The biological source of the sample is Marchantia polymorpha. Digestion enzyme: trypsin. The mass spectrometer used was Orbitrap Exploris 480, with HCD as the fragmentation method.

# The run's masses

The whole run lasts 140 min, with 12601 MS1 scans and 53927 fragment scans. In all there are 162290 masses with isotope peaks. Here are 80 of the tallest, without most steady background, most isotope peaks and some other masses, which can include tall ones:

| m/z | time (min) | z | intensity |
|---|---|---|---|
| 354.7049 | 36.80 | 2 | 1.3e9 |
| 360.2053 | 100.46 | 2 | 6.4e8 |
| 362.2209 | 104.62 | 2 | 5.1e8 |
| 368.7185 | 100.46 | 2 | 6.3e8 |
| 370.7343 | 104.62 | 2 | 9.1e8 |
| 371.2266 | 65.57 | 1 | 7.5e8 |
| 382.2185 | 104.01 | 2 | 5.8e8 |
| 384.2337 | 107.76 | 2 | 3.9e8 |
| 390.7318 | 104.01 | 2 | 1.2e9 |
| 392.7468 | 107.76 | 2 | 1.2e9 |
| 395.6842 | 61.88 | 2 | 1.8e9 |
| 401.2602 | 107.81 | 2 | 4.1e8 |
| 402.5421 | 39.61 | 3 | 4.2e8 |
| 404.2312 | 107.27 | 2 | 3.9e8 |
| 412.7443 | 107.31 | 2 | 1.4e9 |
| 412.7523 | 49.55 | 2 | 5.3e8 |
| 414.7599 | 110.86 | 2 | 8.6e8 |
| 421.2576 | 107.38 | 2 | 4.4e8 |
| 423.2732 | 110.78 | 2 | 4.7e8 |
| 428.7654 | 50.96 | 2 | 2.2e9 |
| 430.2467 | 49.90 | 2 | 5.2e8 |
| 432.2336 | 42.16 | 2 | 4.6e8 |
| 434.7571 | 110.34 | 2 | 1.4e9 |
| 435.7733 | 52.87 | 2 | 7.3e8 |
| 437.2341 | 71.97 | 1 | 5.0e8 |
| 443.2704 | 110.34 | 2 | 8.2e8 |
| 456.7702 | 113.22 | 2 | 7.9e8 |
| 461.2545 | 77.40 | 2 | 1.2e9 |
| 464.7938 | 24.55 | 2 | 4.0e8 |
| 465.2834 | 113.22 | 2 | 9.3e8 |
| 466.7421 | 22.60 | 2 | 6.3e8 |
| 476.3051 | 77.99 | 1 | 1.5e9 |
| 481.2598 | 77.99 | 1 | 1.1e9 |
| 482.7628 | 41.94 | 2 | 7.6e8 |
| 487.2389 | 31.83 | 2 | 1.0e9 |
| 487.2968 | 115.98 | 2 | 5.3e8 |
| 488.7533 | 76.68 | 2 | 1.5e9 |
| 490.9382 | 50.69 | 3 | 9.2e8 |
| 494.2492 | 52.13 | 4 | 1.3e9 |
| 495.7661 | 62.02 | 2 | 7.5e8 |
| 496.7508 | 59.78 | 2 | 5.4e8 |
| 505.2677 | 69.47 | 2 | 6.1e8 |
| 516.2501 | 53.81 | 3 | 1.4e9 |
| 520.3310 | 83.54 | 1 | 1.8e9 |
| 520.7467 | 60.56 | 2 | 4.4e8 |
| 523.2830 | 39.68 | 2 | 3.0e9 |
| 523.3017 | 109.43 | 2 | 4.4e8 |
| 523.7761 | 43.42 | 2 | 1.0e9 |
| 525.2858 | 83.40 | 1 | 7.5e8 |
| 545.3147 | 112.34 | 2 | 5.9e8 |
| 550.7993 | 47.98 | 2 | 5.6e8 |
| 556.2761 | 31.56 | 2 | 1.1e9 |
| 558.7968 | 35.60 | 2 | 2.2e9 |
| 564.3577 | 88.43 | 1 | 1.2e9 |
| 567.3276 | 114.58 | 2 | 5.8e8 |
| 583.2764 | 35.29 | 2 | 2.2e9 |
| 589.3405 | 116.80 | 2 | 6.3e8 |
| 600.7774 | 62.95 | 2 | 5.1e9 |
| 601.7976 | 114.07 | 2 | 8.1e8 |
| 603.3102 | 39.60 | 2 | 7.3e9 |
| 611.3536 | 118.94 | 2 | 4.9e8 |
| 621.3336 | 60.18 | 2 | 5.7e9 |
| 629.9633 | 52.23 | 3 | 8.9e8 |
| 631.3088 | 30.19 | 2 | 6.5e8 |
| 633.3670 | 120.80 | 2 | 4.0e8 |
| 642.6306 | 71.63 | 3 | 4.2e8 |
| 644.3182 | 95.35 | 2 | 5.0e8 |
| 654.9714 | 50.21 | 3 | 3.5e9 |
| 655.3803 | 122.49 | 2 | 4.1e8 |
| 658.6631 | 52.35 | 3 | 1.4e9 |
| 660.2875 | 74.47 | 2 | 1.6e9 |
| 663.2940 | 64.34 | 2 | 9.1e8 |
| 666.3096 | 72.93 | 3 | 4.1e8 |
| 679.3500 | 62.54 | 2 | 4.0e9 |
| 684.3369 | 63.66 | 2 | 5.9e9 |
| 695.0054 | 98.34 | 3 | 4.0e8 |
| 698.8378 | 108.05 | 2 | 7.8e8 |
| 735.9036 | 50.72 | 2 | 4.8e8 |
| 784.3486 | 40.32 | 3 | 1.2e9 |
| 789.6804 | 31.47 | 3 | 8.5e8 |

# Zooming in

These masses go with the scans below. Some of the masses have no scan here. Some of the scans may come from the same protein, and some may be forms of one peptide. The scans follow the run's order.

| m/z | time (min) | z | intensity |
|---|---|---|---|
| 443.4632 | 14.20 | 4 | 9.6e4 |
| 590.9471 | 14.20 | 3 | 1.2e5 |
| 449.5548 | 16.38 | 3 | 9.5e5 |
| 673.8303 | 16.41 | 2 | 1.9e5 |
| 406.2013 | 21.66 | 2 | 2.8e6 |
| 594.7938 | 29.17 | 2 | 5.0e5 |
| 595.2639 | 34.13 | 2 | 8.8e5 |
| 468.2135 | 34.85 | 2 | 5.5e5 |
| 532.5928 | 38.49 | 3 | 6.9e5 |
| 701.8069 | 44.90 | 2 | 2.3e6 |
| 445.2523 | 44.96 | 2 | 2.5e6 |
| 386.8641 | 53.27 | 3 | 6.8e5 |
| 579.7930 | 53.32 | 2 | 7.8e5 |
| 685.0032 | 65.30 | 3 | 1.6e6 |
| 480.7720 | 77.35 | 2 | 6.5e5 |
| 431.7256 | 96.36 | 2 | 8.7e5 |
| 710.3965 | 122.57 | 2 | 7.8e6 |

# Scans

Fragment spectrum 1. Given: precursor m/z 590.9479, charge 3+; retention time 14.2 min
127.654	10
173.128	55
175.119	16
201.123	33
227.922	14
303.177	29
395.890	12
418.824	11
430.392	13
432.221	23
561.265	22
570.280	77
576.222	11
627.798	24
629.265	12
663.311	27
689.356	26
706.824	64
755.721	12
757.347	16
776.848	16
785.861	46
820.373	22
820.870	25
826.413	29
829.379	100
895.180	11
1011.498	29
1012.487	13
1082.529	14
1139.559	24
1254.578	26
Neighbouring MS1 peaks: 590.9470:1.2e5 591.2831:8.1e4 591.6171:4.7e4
Top hit: ISGTSADGAGQHKEEQR, 99%
Fragment ions: 173.128 (a2), 175.119 (y1), 201.123 (b2), 303.177 (y2), 432.221 (y3), 561.265 (y4), 570.280 (y10^2), 627.798 (y11^2), 663.311 (y12^2), 689.356 (y5), 706.824 (y13^2), 757.347 (y14^2), 776.848 (y15-18^2), 785.861 (y15^2), 820.373 (y16-18^2), 820.870 (y16-17^2), 826.413 (y6), 829.379 (y16^2), 1011.498 (y8), 1082.529 (y9), 1139.559 (y10), 1254.578 (y11)

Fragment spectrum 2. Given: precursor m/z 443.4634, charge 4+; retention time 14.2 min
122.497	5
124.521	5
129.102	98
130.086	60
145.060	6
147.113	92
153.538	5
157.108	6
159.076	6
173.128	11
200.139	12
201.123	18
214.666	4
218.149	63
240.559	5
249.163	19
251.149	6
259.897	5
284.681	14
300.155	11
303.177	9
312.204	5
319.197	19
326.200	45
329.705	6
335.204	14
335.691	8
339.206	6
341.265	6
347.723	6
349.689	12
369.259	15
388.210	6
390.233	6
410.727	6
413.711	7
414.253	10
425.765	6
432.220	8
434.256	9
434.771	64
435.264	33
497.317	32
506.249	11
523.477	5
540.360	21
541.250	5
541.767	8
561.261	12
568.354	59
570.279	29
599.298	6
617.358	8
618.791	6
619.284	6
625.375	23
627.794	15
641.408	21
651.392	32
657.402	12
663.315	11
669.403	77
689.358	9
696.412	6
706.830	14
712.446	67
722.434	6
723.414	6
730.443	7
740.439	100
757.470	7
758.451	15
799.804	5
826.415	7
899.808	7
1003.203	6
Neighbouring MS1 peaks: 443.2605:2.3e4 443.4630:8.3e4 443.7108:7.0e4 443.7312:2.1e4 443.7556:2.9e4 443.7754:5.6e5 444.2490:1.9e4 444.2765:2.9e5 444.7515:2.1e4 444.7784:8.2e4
The same neutral mass as scan 1, at another charge and at about the same time. Shared peaks include that scan's y3, y4, y5, y6, y10^2, y11^2, y12^2 and y13^2.
Top hit: ISGTSADGAGQHKEEQR, 90%
Fragment ions: 157.108 (y1-18), 173.128 (a2), 201.123 (b2), 303.177 (y2), 413.711 (y6^2), 432.220 (y3), 506.249 (y8^2), 541.767 (y9^2), 561.261 (y4), 570.279 (y10^2), 618.791 (y11-18^2), 619.284 (y11-17^2), 627.794 (y11^2), 663.315 (y12^2), 689.358 (y5), 706.830 (y13^2), 826.415 (y6)
Looks chimeric with: RIVQATAK, charge 2, m/z 443.77; its peaks: 147.113 (y1), 218.149 (y2), 319.197 (y3), 369.259 (b3), 390.233 (y4), 497.317 (b4), 568.354 (b5), 617.358 (y6), 669.403 (b6), 730.443 (y7), 740.439 (b7)

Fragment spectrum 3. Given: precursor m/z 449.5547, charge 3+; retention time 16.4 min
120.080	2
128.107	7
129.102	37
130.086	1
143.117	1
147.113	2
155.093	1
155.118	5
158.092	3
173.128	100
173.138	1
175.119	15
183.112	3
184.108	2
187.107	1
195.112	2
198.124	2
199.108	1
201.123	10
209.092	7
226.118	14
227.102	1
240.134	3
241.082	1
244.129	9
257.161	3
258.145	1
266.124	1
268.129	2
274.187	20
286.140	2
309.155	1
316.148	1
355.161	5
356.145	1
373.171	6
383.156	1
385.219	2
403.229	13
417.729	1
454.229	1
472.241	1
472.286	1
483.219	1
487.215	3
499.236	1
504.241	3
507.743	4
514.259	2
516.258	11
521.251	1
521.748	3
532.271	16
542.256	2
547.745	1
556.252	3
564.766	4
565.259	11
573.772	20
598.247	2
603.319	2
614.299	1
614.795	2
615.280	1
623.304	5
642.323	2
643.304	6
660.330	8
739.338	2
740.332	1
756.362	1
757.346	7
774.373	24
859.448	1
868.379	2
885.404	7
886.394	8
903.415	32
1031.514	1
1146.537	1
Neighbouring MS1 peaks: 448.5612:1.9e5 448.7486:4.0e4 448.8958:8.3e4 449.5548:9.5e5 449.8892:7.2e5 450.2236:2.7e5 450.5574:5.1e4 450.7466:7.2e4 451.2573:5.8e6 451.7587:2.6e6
Top hit: TVDKENQEEVR, 99%
Fragment ions: 158.092 (y1-17), 173.128 (a2), 175.119 (y1), 183.112 (b2-18), 201.123 (b2), 240.134 (internal-KE-18), 244.129 (internal-DK), 257.161 (y2-17), 258.145 (internal-KE), 274.187 (y2), 316.148 (b3), 355.161 (internal-DKE-18), 373.171 (internal-DKE), 385.219 (y3-18), 403.229 (y3), 472.241 (internal-VDKE), 487.215 (internal-DKEN), 507.743 (y8-17^2), 514.259 (y4-18), 516.258 (y8^2), 532.271 (y4), 564.766 (y9-18^2), 565.259 (y9-17^2), 573.772 (y9^2), 614.299 (y10-18^2), 614.795 (y10-17^2), 623.304 (y10^2), 642.323 (y5-18), 643.304 (y5-17), 660.330 (y5), 756.362 (y6-18), 757.346 (y6-17), 774.373 (y6), 885.404 (y7-18), 886.394 (y7-17), 903.415 (y7), 1031.514 (y8), 1146.537 (y9)

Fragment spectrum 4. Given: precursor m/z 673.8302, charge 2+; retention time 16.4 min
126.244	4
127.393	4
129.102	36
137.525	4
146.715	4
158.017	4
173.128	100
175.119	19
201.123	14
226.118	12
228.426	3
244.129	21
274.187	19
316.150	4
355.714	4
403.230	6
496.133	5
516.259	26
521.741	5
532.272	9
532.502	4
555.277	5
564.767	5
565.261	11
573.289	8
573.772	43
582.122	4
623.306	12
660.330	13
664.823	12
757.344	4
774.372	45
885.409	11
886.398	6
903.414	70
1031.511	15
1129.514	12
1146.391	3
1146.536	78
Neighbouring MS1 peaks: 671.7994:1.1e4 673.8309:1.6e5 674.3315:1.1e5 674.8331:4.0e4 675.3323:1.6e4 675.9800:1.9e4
Same neutral mass as scan 3, in a different charge state and at about the same time. The peaks in common include scan 3's y5, y6, y7, y8, y8^2, y9, y9^2 and y10^2.
Top hit: TVDKENQEEVR, 99%
Fragment ions: 173.128 (a2), 175.119 (y1), 201.123 (b2), 244.129 (internal-DK), 274.187 (y2), 316.150 (b3), 403.230 (y3), 516.259 (y8^2), 532.272 (y4), 555.277 (b5-18), 564.767 (y9-18^2), 565.261 (y9-17^2), 573.289 (b5), 573.772 (y9^2), 623.306 (y10^2), 660.330 (y5), 664.823 (precursor-18^2), 757.344 (y6-17), 774.372 (y6), 885.409 (y7-18), 903.414 (y7), 1031.511 (y8), 1129.514 (y9-17), 1146.536 (y9)

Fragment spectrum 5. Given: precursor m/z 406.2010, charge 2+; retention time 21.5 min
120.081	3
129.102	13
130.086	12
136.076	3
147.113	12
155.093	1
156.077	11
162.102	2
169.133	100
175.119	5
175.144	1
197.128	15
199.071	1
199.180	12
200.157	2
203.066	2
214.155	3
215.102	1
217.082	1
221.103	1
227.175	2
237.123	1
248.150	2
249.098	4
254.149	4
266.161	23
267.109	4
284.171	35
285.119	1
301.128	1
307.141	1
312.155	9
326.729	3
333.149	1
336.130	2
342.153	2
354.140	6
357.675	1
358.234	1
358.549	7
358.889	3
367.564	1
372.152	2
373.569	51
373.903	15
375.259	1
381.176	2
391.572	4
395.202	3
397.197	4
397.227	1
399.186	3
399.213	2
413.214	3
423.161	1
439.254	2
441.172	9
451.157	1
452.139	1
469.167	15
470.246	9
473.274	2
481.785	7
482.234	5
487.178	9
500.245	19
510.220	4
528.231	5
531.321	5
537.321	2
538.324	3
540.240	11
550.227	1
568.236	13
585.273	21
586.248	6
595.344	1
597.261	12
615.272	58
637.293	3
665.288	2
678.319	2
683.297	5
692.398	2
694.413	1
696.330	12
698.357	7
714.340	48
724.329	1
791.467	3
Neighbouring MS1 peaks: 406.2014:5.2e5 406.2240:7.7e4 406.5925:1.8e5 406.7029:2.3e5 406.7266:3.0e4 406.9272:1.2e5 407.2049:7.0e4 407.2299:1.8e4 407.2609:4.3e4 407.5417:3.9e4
Top hit: PVDSEHK, 99%
Fragment ions: 129.102 (y1-18), 130.086 (y1-17), 147.113 (y1), 169.133 (a2), 197.128 (b2), 199.071 (internal-SE-18), 203.066 (internal-DS), 215.102 (internal-VD), 217.082 (internal-SE), 249.098 (internal-EH-18), 266.161 (y2-18), 267.109 (internal-EH), 284.171 (y2), 312.155 (b3), 333.149 (b6^2), 336.130 (internal-SEH-18), 354.140 (internal-SEH), 357.675 (y6^2), 381.176 (b4-18), 395.202 (y3-18), 397.197 (precursor-18^2), 399.186 (b4), 413.214 (y3), 469.167 (internal-DSEH), 482.234 (y4-18), 500.245 (y4), 510.220 (b5-18), 528.231 (b5), 597.261 (y5-18), 615.272 (y5), 637.293 (a6), 665.288 (b6), 696.330 (y6-18), 714.340 (y6)

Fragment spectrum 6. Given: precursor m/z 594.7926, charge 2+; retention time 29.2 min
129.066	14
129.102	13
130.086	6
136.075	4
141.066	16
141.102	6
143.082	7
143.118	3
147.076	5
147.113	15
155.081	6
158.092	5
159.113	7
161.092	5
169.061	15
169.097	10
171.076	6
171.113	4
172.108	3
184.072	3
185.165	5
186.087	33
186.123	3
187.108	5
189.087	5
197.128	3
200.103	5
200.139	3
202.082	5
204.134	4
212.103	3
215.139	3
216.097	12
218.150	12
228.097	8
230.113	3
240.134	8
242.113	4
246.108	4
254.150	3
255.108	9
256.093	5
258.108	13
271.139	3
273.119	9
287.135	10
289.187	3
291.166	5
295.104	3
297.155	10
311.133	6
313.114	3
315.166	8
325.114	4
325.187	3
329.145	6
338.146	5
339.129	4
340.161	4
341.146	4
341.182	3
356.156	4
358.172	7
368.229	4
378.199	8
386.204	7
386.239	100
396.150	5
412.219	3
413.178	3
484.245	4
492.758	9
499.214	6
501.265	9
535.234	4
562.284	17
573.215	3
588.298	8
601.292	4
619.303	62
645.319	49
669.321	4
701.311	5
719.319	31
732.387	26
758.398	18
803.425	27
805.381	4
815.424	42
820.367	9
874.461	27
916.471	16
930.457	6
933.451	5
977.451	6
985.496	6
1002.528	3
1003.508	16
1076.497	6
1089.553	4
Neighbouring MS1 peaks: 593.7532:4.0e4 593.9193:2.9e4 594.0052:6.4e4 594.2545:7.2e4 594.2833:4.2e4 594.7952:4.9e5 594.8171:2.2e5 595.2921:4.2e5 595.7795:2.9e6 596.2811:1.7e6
Top hit: ANSTGLGSDPAAK, 99%
Fragment ions: 129.102 (y1-18), 130.086 (y1-17), 147.113 (y1), 158.092 (a2), 169.061 (b2-17), 186.087 (b2), 200.139 (y2-18), 218.150 (y2), 228.097 (internal-STG-18), 240.134 (internal-PAA), 246.108 (internal-STG), 255.108 (b3-18), 256.093 (b3-17), 273.119 (b3), 289.187 (y3), 315.166 (internal-GLGS), 356.156 (b4-18), 368.229 (y4-18), 386.239 (y4), 413.178 (b5-18), 501.265 (y5), 588.298 (y6), 601.292 (b7), 645.319 (y7), 758.398 (y8), 815.424 (y9), 916.471 (y10), 985.496 (y11-18), 1003.508 (y11)
Looks chimeric with: GAELTPSGSEDK, charge 2, m/z 595.78; its peaks: 129.066 (b2), 258.108 (b3), 535.234 (y5), 719.319 (y7), 820.367 (y8), 933.451 (y9)

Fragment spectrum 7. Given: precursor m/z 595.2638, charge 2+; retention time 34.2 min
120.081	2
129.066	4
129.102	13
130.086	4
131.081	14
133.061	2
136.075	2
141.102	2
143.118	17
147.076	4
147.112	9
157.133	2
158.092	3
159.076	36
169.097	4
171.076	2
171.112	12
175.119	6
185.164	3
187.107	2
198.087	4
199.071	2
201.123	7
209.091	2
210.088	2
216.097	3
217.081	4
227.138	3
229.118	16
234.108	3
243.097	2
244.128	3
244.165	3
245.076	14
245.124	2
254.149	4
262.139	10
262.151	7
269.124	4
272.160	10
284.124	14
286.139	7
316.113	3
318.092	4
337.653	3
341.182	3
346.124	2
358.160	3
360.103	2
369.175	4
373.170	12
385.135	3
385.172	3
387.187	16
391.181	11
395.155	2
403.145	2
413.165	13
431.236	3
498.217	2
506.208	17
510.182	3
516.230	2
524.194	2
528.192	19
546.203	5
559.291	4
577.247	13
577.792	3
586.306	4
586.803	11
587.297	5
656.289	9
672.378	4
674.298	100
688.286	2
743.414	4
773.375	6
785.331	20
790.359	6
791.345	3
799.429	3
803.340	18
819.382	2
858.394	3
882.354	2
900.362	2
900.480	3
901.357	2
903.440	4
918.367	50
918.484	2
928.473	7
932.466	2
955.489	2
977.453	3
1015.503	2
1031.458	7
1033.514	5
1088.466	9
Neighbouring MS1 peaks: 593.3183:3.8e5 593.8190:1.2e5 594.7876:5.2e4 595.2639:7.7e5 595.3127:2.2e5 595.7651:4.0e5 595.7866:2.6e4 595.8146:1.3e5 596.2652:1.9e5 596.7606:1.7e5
Top hit: TGLDEPADEDK, 99%
Fragment ions: 129.102 (y1-18), 130.086 (y1-17), 131.081 (a2), 141.102 (internal-PA-28), 143.118 (internal-GL-28), 147.112 (y1), 159.076 (b2), 169.097 (internal-PA), 171.112 (internal-GL), 201.123 (internal-LD-28), 217.081 (internal-DE-28), 229.118 (internal-LD), 244.128 (y2-18), 244.165 (a3), 245.076 (internal-DE), 254.149 (b3-18), 262.139 (y2), 272.160 (b3), 284.124 (internal-PAD), 286.139 (internal-GLD), 316.113 (internal-ADE), 337.653 (y6^2), 358.160 (internal-LDE), 360.103 (internal-DED), 369.175 (b4-18), 373.170 (y3-18), 387.187 (b4), 391.181 (y3), 413.165 (internal-DEPA), 498.217 (b5-18), 506.208 (y4), 516.230 (b5), 528.192 (internal-PADED), 577.247 (y5), 656.289 (y6-18), 674.298 (y6), 785.331 (y7-18), 803.340 (y7), 900.362 (y8-18), 901.357 (y8-18 iso1), 918.367 (y8), 1031.458 (y9), 1088.466 (y10)

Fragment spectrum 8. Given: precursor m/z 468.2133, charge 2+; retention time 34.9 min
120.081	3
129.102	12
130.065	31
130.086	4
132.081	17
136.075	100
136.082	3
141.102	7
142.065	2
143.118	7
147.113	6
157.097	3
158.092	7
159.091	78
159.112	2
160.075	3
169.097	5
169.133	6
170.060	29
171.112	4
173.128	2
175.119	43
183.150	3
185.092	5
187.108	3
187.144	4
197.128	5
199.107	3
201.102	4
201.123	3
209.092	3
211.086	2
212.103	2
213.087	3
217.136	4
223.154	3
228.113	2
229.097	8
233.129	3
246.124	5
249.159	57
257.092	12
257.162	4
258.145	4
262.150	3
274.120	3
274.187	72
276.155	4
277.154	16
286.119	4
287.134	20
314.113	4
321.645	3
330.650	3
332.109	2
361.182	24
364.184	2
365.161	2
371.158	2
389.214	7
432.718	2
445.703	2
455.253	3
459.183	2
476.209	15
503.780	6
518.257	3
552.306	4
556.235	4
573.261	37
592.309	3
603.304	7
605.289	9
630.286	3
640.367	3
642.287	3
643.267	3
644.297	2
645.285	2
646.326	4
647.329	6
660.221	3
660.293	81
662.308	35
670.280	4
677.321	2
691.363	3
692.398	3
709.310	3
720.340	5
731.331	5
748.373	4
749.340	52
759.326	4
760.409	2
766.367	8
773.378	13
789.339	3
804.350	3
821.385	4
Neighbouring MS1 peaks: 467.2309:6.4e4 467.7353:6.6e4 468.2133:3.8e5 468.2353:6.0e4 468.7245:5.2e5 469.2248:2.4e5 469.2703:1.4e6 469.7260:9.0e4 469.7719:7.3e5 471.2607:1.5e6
Top hit: WSGSEDVR, 99%
Fragment ions: 158.092 (y1-17), 159.091 (imm W), 175.119 (y1), 246.124 (a2), 257.162 (y2-17), 274.120 (b2), 274.187 (y2), 332.109 (internal-SED), 389.214 (y3), 518.257 (y4), 605.289 (y5), 644.297 (y6-18), 645.285 (y6-17), 662.308 (y6), 731.331 (y7-18), 749.340 (y7)

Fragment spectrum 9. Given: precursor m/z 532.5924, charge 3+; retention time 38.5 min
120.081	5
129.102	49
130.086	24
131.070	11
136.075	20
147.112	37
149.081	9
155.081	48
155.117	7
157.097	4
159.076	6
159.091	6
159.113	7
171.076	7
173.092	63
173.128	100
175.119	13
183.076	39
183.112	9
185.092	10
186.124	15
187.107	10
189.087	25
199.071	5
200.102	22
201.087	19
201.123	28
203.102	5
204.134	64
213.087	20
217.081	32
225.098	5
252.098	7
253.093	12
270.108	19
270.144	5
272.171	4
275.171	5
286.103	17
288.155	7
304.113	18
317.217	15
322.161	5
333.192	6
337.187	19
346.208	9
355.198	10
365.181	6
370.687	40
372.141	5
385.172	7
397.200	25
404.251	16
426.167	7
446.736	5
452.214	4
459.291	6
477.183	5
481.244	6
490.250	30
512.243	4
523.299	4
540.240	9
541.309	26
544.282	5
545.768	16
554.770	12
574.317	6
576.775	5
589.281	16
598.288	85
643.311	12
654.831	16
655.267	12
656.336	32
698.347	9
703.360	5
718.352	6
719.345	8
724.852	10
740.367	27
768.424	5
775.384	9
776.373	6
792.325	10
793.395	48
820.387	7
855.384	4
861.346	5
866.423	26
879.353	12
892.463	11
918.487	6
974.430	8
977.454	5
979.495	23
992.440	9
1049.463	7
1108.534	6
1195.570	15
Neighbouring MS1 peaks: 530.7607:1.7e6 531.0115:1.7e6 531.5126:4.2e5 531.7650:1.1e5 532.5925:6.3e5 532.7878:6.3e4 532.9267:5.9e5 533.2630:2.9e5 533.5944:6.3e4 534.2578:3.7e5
Top hit: EASLSESVHDHSLGK, 99%
Fragment ions: 129.102 (y1-18), 130.086 (y1-17), 147.112 (y1), 159.076 (internal-AS), 159.113 (y3^2), 173.092 (a2), 173.128 (internal-SL-28), 183.076 (b2-18), 183.112 (internal-SL-18), 186.124 (y2-18), 187.107 (y2-17), 189.087 (internal-SE-28), 199.071 (internal-SE-18), 201.087 (b2), 201.123 (internal-SL), 204.134 (y2), 217.081 (internal-SE), 225.098 (internal-HS), 253.093 (internal-HD), 270.108 (b3-18), 270.144 (internal-SLS-18), 286.103 (internal-SES-18), 288.155 (internal-SLS), 304.113 (internal-SES), 317.217 (y3), 397.200 (y7^2), 404.251 (y4), 446.736 (y8^2), 477.183 (internal-HDHS), 481.244 (y9-18^2), 490.250 (y9^2), 523.299 (y5-18), 541.309 (y5), 545.768 (y10-18^2), 554.770 (y10^2), 589.281 (y11-18^2), 598.288 (y11^2), 654.831 (y12^2), 656.336 (y6), 698.347 (y13^2), 724.852 (y14-18^2), 775.384 (y7-18), 776.373 (y7-17), 793.395 (y7), 892.463 (y8), 979.495 (y9), 1108.534 (y10), 1195.570 (y11)

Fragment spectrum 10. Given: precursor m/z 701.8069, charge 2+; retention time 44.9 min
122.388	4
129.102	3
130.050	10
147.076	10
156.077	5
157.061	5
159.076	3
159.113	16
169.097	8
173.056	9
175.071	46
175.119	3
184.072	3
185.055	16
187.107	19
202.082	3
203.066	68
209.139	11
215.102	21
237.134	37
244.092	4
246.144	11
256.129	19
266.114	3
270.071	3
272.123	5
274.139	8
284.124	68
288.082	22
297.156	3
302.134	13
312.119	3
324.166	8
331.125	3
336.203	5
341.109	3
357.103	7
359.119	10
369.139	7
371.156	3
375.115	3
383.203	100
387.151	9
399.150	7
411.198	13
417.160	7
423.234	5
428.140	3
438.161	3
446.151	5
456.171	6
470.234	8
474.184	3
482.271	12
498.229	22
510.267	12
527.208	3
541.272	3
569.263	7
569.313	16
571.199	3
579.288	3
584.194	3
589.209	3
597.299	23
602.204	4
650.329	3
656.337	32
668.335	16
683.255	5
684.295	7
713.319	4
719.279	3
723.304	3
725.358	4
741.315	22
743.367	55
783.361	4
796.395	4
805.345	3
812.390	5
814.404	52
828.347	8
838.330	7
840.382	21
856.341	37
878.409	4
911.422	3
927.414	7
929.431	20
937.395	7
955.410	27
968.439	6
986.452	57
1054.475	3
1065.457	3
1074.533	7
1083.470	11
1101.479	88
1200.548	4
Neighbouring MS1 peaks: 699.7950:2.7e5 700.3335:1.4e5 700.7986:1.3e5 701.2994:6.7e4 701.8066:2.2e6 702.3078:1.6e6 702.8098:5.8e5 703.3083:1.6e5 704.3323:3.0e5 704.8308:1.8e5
Top hit: DSVDGDASSSVHVQ, 99%
Fragment ions: 130.050 (y1-17), 147.076 (y1), 159.076 (internal-AS), 159.113 (internal-SV-28), 169.097 (internal-SV-18), 173.056 (internal-DG), 175.071 (a2), 185.055 (b2-18), 187.107 (internal-SV), 203.066 (b2), 209.139 (internal-VH-28), 215.102 (internal-VD), 237.134 (internal-VH), 244.092 (internal-GDA), 246.144 (y2), 272.123 (internal-VDG), 274.139 (a3), 284.124 (b3-18), 288.082 (internal-DGD), 302.134 (b3), 324.166 (internal-SVH), 331.125 (internal-GDAS), 336.203 (internal-VHV), 359.119 (internal-DGDA), 383.203 (y3), 387.151 (internal-VDGD), 399.150 (b4-18), 411.198 (internal-SSVH), 417.160 (b4), 423.234 (internal-SVHV), 456.171 (b5-18), 474.184 (b5), 482.271 (y4), 571.199 (b6-18), 589.209 (b6), 656.337 (y6), 725.358 (y7-18), 743.367 (y7), 796.395 (y8-18), 814.404 (y8), 911.422 (y9-18), 929.431 (y9), 968.439 (y10-18), 986.452 (y10), 1083.470 (y11-18), 1101.479 (y11), 1200.548 (y12)

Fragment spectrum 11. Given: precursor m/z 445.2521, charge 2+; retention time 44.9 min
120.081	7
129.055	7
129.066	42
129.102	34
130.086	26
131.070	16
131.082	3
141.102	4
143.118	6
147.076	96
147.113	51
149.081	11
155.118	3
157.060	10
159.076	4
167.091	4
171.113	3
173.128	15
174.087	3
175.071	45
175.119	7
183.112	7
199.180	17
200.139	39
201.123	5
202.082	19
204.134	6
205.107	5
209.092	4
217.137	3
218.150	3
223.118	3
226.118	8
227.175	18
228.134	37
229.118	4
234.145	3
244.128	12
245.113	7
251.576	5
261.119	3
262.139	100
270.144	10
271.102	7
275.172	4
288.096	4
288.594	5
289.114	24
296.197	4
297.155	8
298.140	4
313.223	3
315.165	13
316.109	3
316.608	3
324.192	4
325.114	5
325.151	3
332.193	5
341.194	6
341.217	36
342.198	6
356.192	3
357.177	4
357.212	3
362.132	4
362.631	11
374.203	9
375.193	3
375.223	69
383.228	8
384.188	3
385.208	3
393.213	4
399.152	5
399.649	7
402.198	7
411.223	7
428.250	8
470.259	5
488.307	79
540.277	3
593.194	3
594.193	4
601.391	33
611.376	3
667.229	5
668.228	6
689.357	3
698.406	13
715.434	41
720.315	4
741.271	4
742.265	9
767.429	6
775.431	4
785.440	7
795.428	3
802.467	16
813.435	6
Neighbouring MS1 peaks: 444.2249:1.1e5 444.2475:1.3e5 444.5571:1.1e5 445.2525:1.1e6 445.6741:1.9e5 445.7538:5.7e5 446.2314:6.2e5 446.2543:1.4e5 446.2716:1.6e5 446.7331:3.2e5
Top hit: SSNILLDK, 50% / SSNILIDK, 50%
Mass alone cannot separate the I and L versions.
Fragment ions for the first candidate: 129.102 (y1-18), 130.086 (y1-17), 147.076 (a2), 147.113 (y1), 157.060 (b2-18), 174.087 (internal-SN-28), 175.071 (b2), 199.180 (internal-IL-28), 200.139 (internal-NI-28), 201.123 (internal-LD-28), 202.082 (internal-SN), 227.175 (internal-IL), 228.134 (internal-NI), 229.118 (internal-LD), 244.128 (y2-18), 245.113 (y2-17), 261.119 (a3), 262.139 (y2), 271.102 (b3-18), 289.114 (b3), 297.155 (internal-SNI-18), 315.165 (internal-SNI), 341.217 (internal-NIL), 357.212 (y3-18), 374.203 (a4), 375.223 (y3), 384.188 (b4-18), 402.198 (b4), 428.250 (internal-SNIL), 488.307 (y4), 601.391 (y5), 698.406 (y6-17), 715.434 (y6), 785.440 (y7-17), 802.467 (y7)

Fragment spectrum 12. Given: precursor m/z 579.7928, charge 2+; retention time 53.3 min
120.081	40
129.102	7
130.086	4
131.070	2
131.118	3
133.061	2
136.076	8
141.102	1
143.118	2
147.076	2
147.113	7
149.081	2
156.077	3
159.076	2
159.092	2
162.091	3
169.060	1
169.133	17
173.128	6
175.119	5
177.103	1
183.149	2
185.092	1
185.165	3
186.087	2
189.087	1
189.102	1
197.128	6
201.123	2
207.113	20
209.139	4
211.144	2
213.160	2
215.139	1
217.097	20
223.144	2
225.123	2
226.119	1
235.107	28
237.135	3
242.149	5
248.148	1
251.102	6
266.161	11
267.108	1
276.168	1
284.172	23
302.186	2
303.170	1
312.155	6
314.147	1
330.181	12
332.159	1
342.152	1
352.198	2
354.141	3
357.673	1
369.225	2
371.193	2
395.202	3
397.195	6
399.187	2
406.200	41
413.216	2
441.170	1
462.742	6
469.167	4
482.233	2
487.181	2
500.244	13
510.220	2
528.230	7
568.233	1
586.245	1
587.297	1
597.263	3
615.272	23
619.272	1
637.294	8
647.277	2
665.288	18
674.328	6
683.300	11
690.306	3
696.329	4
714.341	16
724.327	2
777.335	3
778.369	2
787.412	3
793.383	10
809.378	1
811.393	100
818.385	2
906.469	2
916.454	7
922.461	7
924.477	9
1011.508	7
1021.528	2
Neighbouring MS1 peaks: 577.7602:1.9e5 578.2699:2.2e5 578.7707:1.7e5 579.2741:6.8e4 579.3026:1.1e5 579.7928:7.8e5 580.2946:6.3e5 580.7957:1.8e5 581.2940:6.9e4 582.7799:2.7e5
Against scan 5, the neutral mass is about 347.18 Da heavier. Shared peaks include scan 5's y1, y2, y3, y4, y5, y6 and y6^2.
Top hit: FSLPVDSEHK, 99%
Fragment ions: 120.081 (imm F), 129.102 (y1-18), 130.086 (y1-17), 147.113 (y1), 169.133 (internal-PV-28), 173.128 (internal-SL-28), 183.149 (internal-LP-28), 197.128 (internal-PV), 201.123 (internal-SL), 207.113 (a2), 211.144 (internal-LP), 217.097 (b2-18), 235.107 (b2), 266.161 (y2-18), 267.108 (internal-EH), 284.172 (y2), 312.155 (internal-PVD), 330.181 (b3-18), 354.141 (internal-SEH), 357.673 (y6^2), 395.202 (y3-18), 397.195 (y7-18^2), 399.187 (internal-PVDS), 406.200 (y7^2), 413.216 (y3), 462.742 (y8^2), 469.167 (internal-DSEH), 482.233 (y4-18), 500.244 (y4), 528.230 (internal-PVDSE), 597.263 (y5-18), 615.272 (y5), 665.288 (internal-PVDSEH), 696.329 (y6-18), 714.341 (y6), 793.383 (y7-18), 811.393 (y7), 906.469 (y8-18), 924.477 (y8), 1011.508 (y9)

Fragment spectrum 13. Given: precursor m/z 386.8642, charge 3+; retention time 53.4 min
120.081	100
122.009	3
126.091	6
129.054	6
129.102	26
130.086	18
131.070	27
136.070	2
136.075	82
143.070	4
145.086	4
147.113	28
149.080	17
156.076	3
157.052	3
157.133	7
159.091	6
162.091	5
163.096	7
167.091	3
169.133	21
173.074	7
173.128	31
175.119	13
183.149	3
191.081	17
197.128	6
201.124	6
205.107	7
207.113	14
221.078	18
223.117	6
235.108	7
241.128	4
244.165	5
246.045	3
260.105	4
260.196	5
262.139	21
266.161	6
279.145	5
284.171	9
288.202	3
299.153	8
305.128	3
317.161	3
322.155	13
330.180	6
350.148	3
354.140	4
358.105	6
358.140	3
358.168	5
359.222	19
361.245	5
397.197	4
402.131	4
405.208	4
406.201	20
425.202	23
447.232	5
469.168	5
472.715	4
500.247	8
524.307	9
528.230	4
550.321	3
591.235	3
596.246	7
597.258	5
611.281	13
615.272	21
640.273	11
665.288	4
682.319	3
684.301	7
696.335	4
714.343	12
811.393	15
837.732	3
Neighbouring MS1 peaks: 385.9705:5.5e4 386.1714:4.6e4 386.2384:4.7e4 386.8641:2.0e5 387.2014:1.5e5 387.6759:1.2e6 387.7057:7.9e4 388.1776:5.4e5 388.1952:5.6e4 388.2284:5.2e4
Same neutral mass as scan 12, in a different charge state and at about the same time. The peaks in common include scan 12's b2, y1, y2, y4, y5, y6, y7 and y7^2.
Top hit: FSLPVDSEHK, 99%
Fragment ions: 120.081 (imm F), 129.102 (y1-18), 130.086 (y1-17), 147.113 (y1), 207.113 (y3^2), 235.108 (b2), 266.161 (y2-18), 284.171 (y2), 330.180 (b3-18), 354.140 (internal-SEH), 397.197 (y7-18^2), 406.201 (y7^2), 469.168 (internal-DSEH), 500.247 (y4), 528.230 (internal-PVDSE), 597.258 (y5-18), 615.272 (y5), 665.288 (internal-PVDSEH), 696.335 (y6-18), 714.343 (y6), 811.393 (y7)

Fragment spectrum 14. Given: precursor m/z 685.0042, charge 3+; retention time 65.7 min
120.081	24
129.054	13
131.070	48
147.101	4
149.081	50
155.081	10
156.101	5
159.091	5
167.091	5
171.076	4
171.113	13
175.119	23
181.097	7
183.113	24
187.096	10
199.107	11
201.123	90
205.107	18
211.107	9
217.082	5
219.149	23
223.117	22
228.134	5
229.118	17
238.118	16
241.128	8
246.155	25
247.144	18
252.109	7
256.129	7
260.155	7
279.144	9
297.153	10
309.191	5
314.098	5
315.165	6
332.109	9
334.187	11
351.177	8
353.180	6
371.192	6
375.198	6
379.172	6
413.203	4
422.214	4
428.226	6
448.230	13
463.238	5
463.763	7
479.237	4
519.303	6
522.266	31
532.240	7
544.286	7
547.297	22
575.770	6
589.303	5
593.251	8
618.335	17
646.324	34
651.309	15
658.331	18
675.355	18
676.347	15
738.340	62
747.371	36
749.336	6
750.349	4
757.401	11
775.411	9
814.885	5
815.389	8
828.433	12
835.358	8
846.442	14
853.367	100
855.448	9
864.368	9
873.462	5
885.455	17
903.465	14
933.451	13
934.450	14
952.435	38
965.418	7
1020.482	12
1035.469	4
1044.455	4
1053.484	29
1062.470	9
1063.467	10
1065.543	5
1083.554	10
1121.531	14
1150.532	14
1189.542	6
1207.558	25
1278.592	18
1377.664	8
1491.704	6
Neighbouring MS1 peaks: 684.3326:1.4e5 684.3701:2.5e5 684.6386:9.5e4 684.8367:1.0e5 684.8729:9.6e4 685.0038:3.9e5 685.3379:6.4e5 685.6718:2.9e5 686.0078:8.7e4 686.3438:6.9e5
Top hit: EVPVHNVAGPTVDSEFEAR, 99%
Fragment ions: 120.081 (imm F), 155.081 (internal-GP), 171.113 (internal-VA), 175.119 (y1), 181.097 (internal-PT-18), 199.107 (internal-PT), 201.123 (a2), 211.107 (b2-18), 217.082 (internal-SE), 228.134 (internal-VAG), 229.118 (b2), 238.118 (internal-GPT-18), 246.155 (y2), 252.109 (internal-HN), 256.129 (internal-GPT), 314.098 (internal-DSE-18), 332.109 (internal-DSE), 334.187 (internal-PVH), 351.177 (internal-VHN), 375.198 (y3), 413.203 (internal-PTVD), 422.214 (internal-HNVA), 448.230 (internal-PVHN), 522.266 (y4), 544.286 (b5-18), 547.297 (internal-PVHNV), 575.770 (y10^2), 618.335 (internal-PVHNVA), 651.309 (y5), 658.331 (b13^2), 738.340 (y6), 757.401 (b7-18), 775.411 (b7), 814.885 (y15^2), 815.389 (y15^2 iso1), 828.433 (b8-18), 835.358 (y7-18), 846.442 (b8), 853.367 (y7), 885.455 (b9-18), 903.465 (b9), 952.435 (y8), 1035.469 (y9-18), 1053.484 (y9), 1083.554 (b11-18), 1150.532 (y10), 1189.542 (y11-18), 1207.558 (y11), 1278.592 (y12), 1377.664 (y13), 1491.704 (y14)

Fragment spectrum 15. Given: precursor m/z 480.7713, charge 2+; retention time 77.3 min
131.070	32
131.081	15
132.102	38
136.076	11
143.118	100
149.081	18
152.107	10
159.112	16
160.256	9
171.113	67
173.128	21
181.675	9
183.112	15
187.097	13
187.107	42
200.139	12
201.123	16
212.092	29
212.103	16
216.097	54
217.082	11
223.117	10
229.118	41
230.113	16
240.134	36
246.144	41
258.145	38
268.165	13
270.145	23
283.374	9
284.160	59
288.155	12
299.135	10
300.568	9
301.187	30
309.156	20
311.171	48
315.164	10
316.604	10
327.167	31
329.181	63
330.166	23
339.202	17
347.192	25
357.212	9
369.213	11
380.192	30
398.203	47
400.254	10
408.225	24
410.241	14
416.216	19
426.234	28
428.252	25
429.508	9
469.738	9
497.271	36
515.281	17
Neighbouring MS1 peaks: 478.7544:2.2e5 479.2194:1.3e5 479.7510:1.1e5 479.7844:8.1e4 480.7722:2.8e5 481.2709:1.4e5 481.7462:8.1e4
Top hit: VASAVSVTNL, 98%
Fragment ions: 132.102 (y1), 143.118 (a2), 159.112 (internal-VS-28), 171.113 (b2), 173.128 (internal-VT-28), 183.112 (internal-VT-18), 187.107 (internal-VS), 201.123 (internal-VT), 212.103 (internal-ASA-18), 216.097 (internal-TN), 229.118 (y2-17), 230.113 (internal-ASA), 240.134 (b3-18), 246.144 (y2), 258.145 (b3), 270.145 (internal-SVT-18), 288.155 (internal-SVT), 301.187 (a4), 311.171 (b4-18), 315.164 (internal-VTN), 329.181 (b4), 330.166 (y3-17), 347.192 (y3), 357.212 (internal-AVSV), 400.254 (a5), 410.241 (b5-18), 428.252 (b5), 497.271 (b6-18), 515.281 (b6)

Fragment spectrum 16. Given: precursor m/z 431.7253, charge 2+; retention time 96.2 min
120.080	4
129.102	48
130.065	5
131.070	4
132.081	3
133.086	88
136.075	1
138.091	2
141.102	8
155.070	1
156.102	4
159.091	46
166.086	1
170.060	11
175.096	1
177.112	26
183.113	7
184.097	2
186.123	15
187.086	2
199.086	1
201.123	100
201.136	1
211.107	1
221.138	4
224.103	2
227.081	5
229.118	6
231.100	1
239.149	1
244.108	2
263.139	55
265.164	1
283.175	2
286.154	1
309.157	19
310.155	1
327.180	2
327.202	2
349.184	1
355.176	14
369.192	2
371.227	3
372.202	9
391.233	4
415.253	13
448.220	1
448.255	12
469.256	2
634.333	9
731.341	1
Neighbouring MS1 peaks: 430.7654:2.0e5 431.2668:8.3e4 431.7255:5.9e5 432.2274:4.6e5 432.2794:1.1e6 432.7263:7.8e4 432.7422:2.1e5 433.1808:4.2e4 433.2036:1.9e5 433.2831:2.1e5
Top hit: DLWGKPF, 95%
Fragment ions: 120.080 (imm F), 159.091 (imm W), 166.086 (y1), 186.123 (internal-GK), 201.123 (a2), 211.107 (b2-18), 229.118 (b2), 244.108 (internal-WG), 263.139 (y2), 283.175 (internal-GKP), 309.157 (y5-17^2), 349.184 (b6^2), 372.202 (internal-WGK), 391.233 (y3), 448.255 (y4), 469.256 (internal-WGKP), 634.333 (y5)

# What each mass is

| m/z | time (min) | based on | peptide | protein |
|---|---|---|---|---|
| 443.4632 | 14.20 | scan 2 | ISGTSADGAGQHKEEQR | Uncharacterized protein (A0A176VGD1) |
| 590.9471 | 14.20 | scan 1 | ISGTSADGAGQHKEEQR | Uncharacterized protein (A0A176VGD1) |
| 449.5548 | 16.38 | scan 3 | TVDKENQEEVR | PRAF |
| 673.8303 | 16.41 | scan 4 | TVDKENQEEVR | PRAF |
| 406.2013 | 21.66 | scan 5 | PVDSEHK | Nitrate/nitrite transporter (A0A176WRI5) |
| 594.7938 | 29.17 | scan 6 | ANSTGLGSDPAAK | PRAF |
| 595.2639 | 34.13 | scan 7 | TGLDEPADEDK | PRAF |
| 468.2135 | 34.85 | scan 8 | WSGSEDVR | PRAF |
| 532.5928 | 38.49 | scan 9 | EASLSESVHDHSLGK | PRAF |
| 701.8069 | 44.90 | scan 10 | DSVDGDASSSVHVQ | Nitrate/nitrite transporter (A0A176WRI5) |
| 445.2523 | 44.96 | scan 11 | SSNILLDK (I or L uncertain) | Uncharacterized protein (A0A176VGD1) |
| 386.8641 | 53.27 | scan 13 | FSLPVDSEHK | Nitrate/nitrite transporter (A0A176WRI5) |
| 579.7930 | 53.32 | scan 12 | FSLPVDSEHK | Nitrate/nitrite transporter (A0A176WRI5) |
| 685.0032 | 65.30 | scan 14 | EVPVHNVAGPTVDSEFEAR | Nitrate/nitrite transporter (A0A176WRI5) |
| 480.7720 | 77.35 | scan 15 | VASAVSVTNL | Nitrate/nitrite transporter (A0A176WRI5) |
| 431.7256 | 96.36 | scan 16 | DLWGKPF | Nitrate/nitrite transporter (A0A176WRI5) |
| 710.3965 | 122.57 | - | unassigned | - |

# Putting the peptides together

- Scans 1, 2 and 11: 2 peptides of Uncharacterized protein (AXG93_1520s1430, A0A176VGD1). These scans cover residues 477-484 and 557-573 of its 665 residues.
- Scans 3, 4, 6, 7, 8 and 9: 5 peptides of RAF-like serine/threonine-protein kinase PRAF (PRAF, A0A2R6XIK6). These scans cover residues 1045-1052, 1261-1275 and 1341-1375 of its 1680 residues.
- Scans 5, 10, 12, 13, 14, 15 and 16: 6 peptides of Nitrate/nitrite transporter (AXG93_1587s1330, A0A176WRI5). These scans cover residues 6-54 and 520-529 of its 529 residues.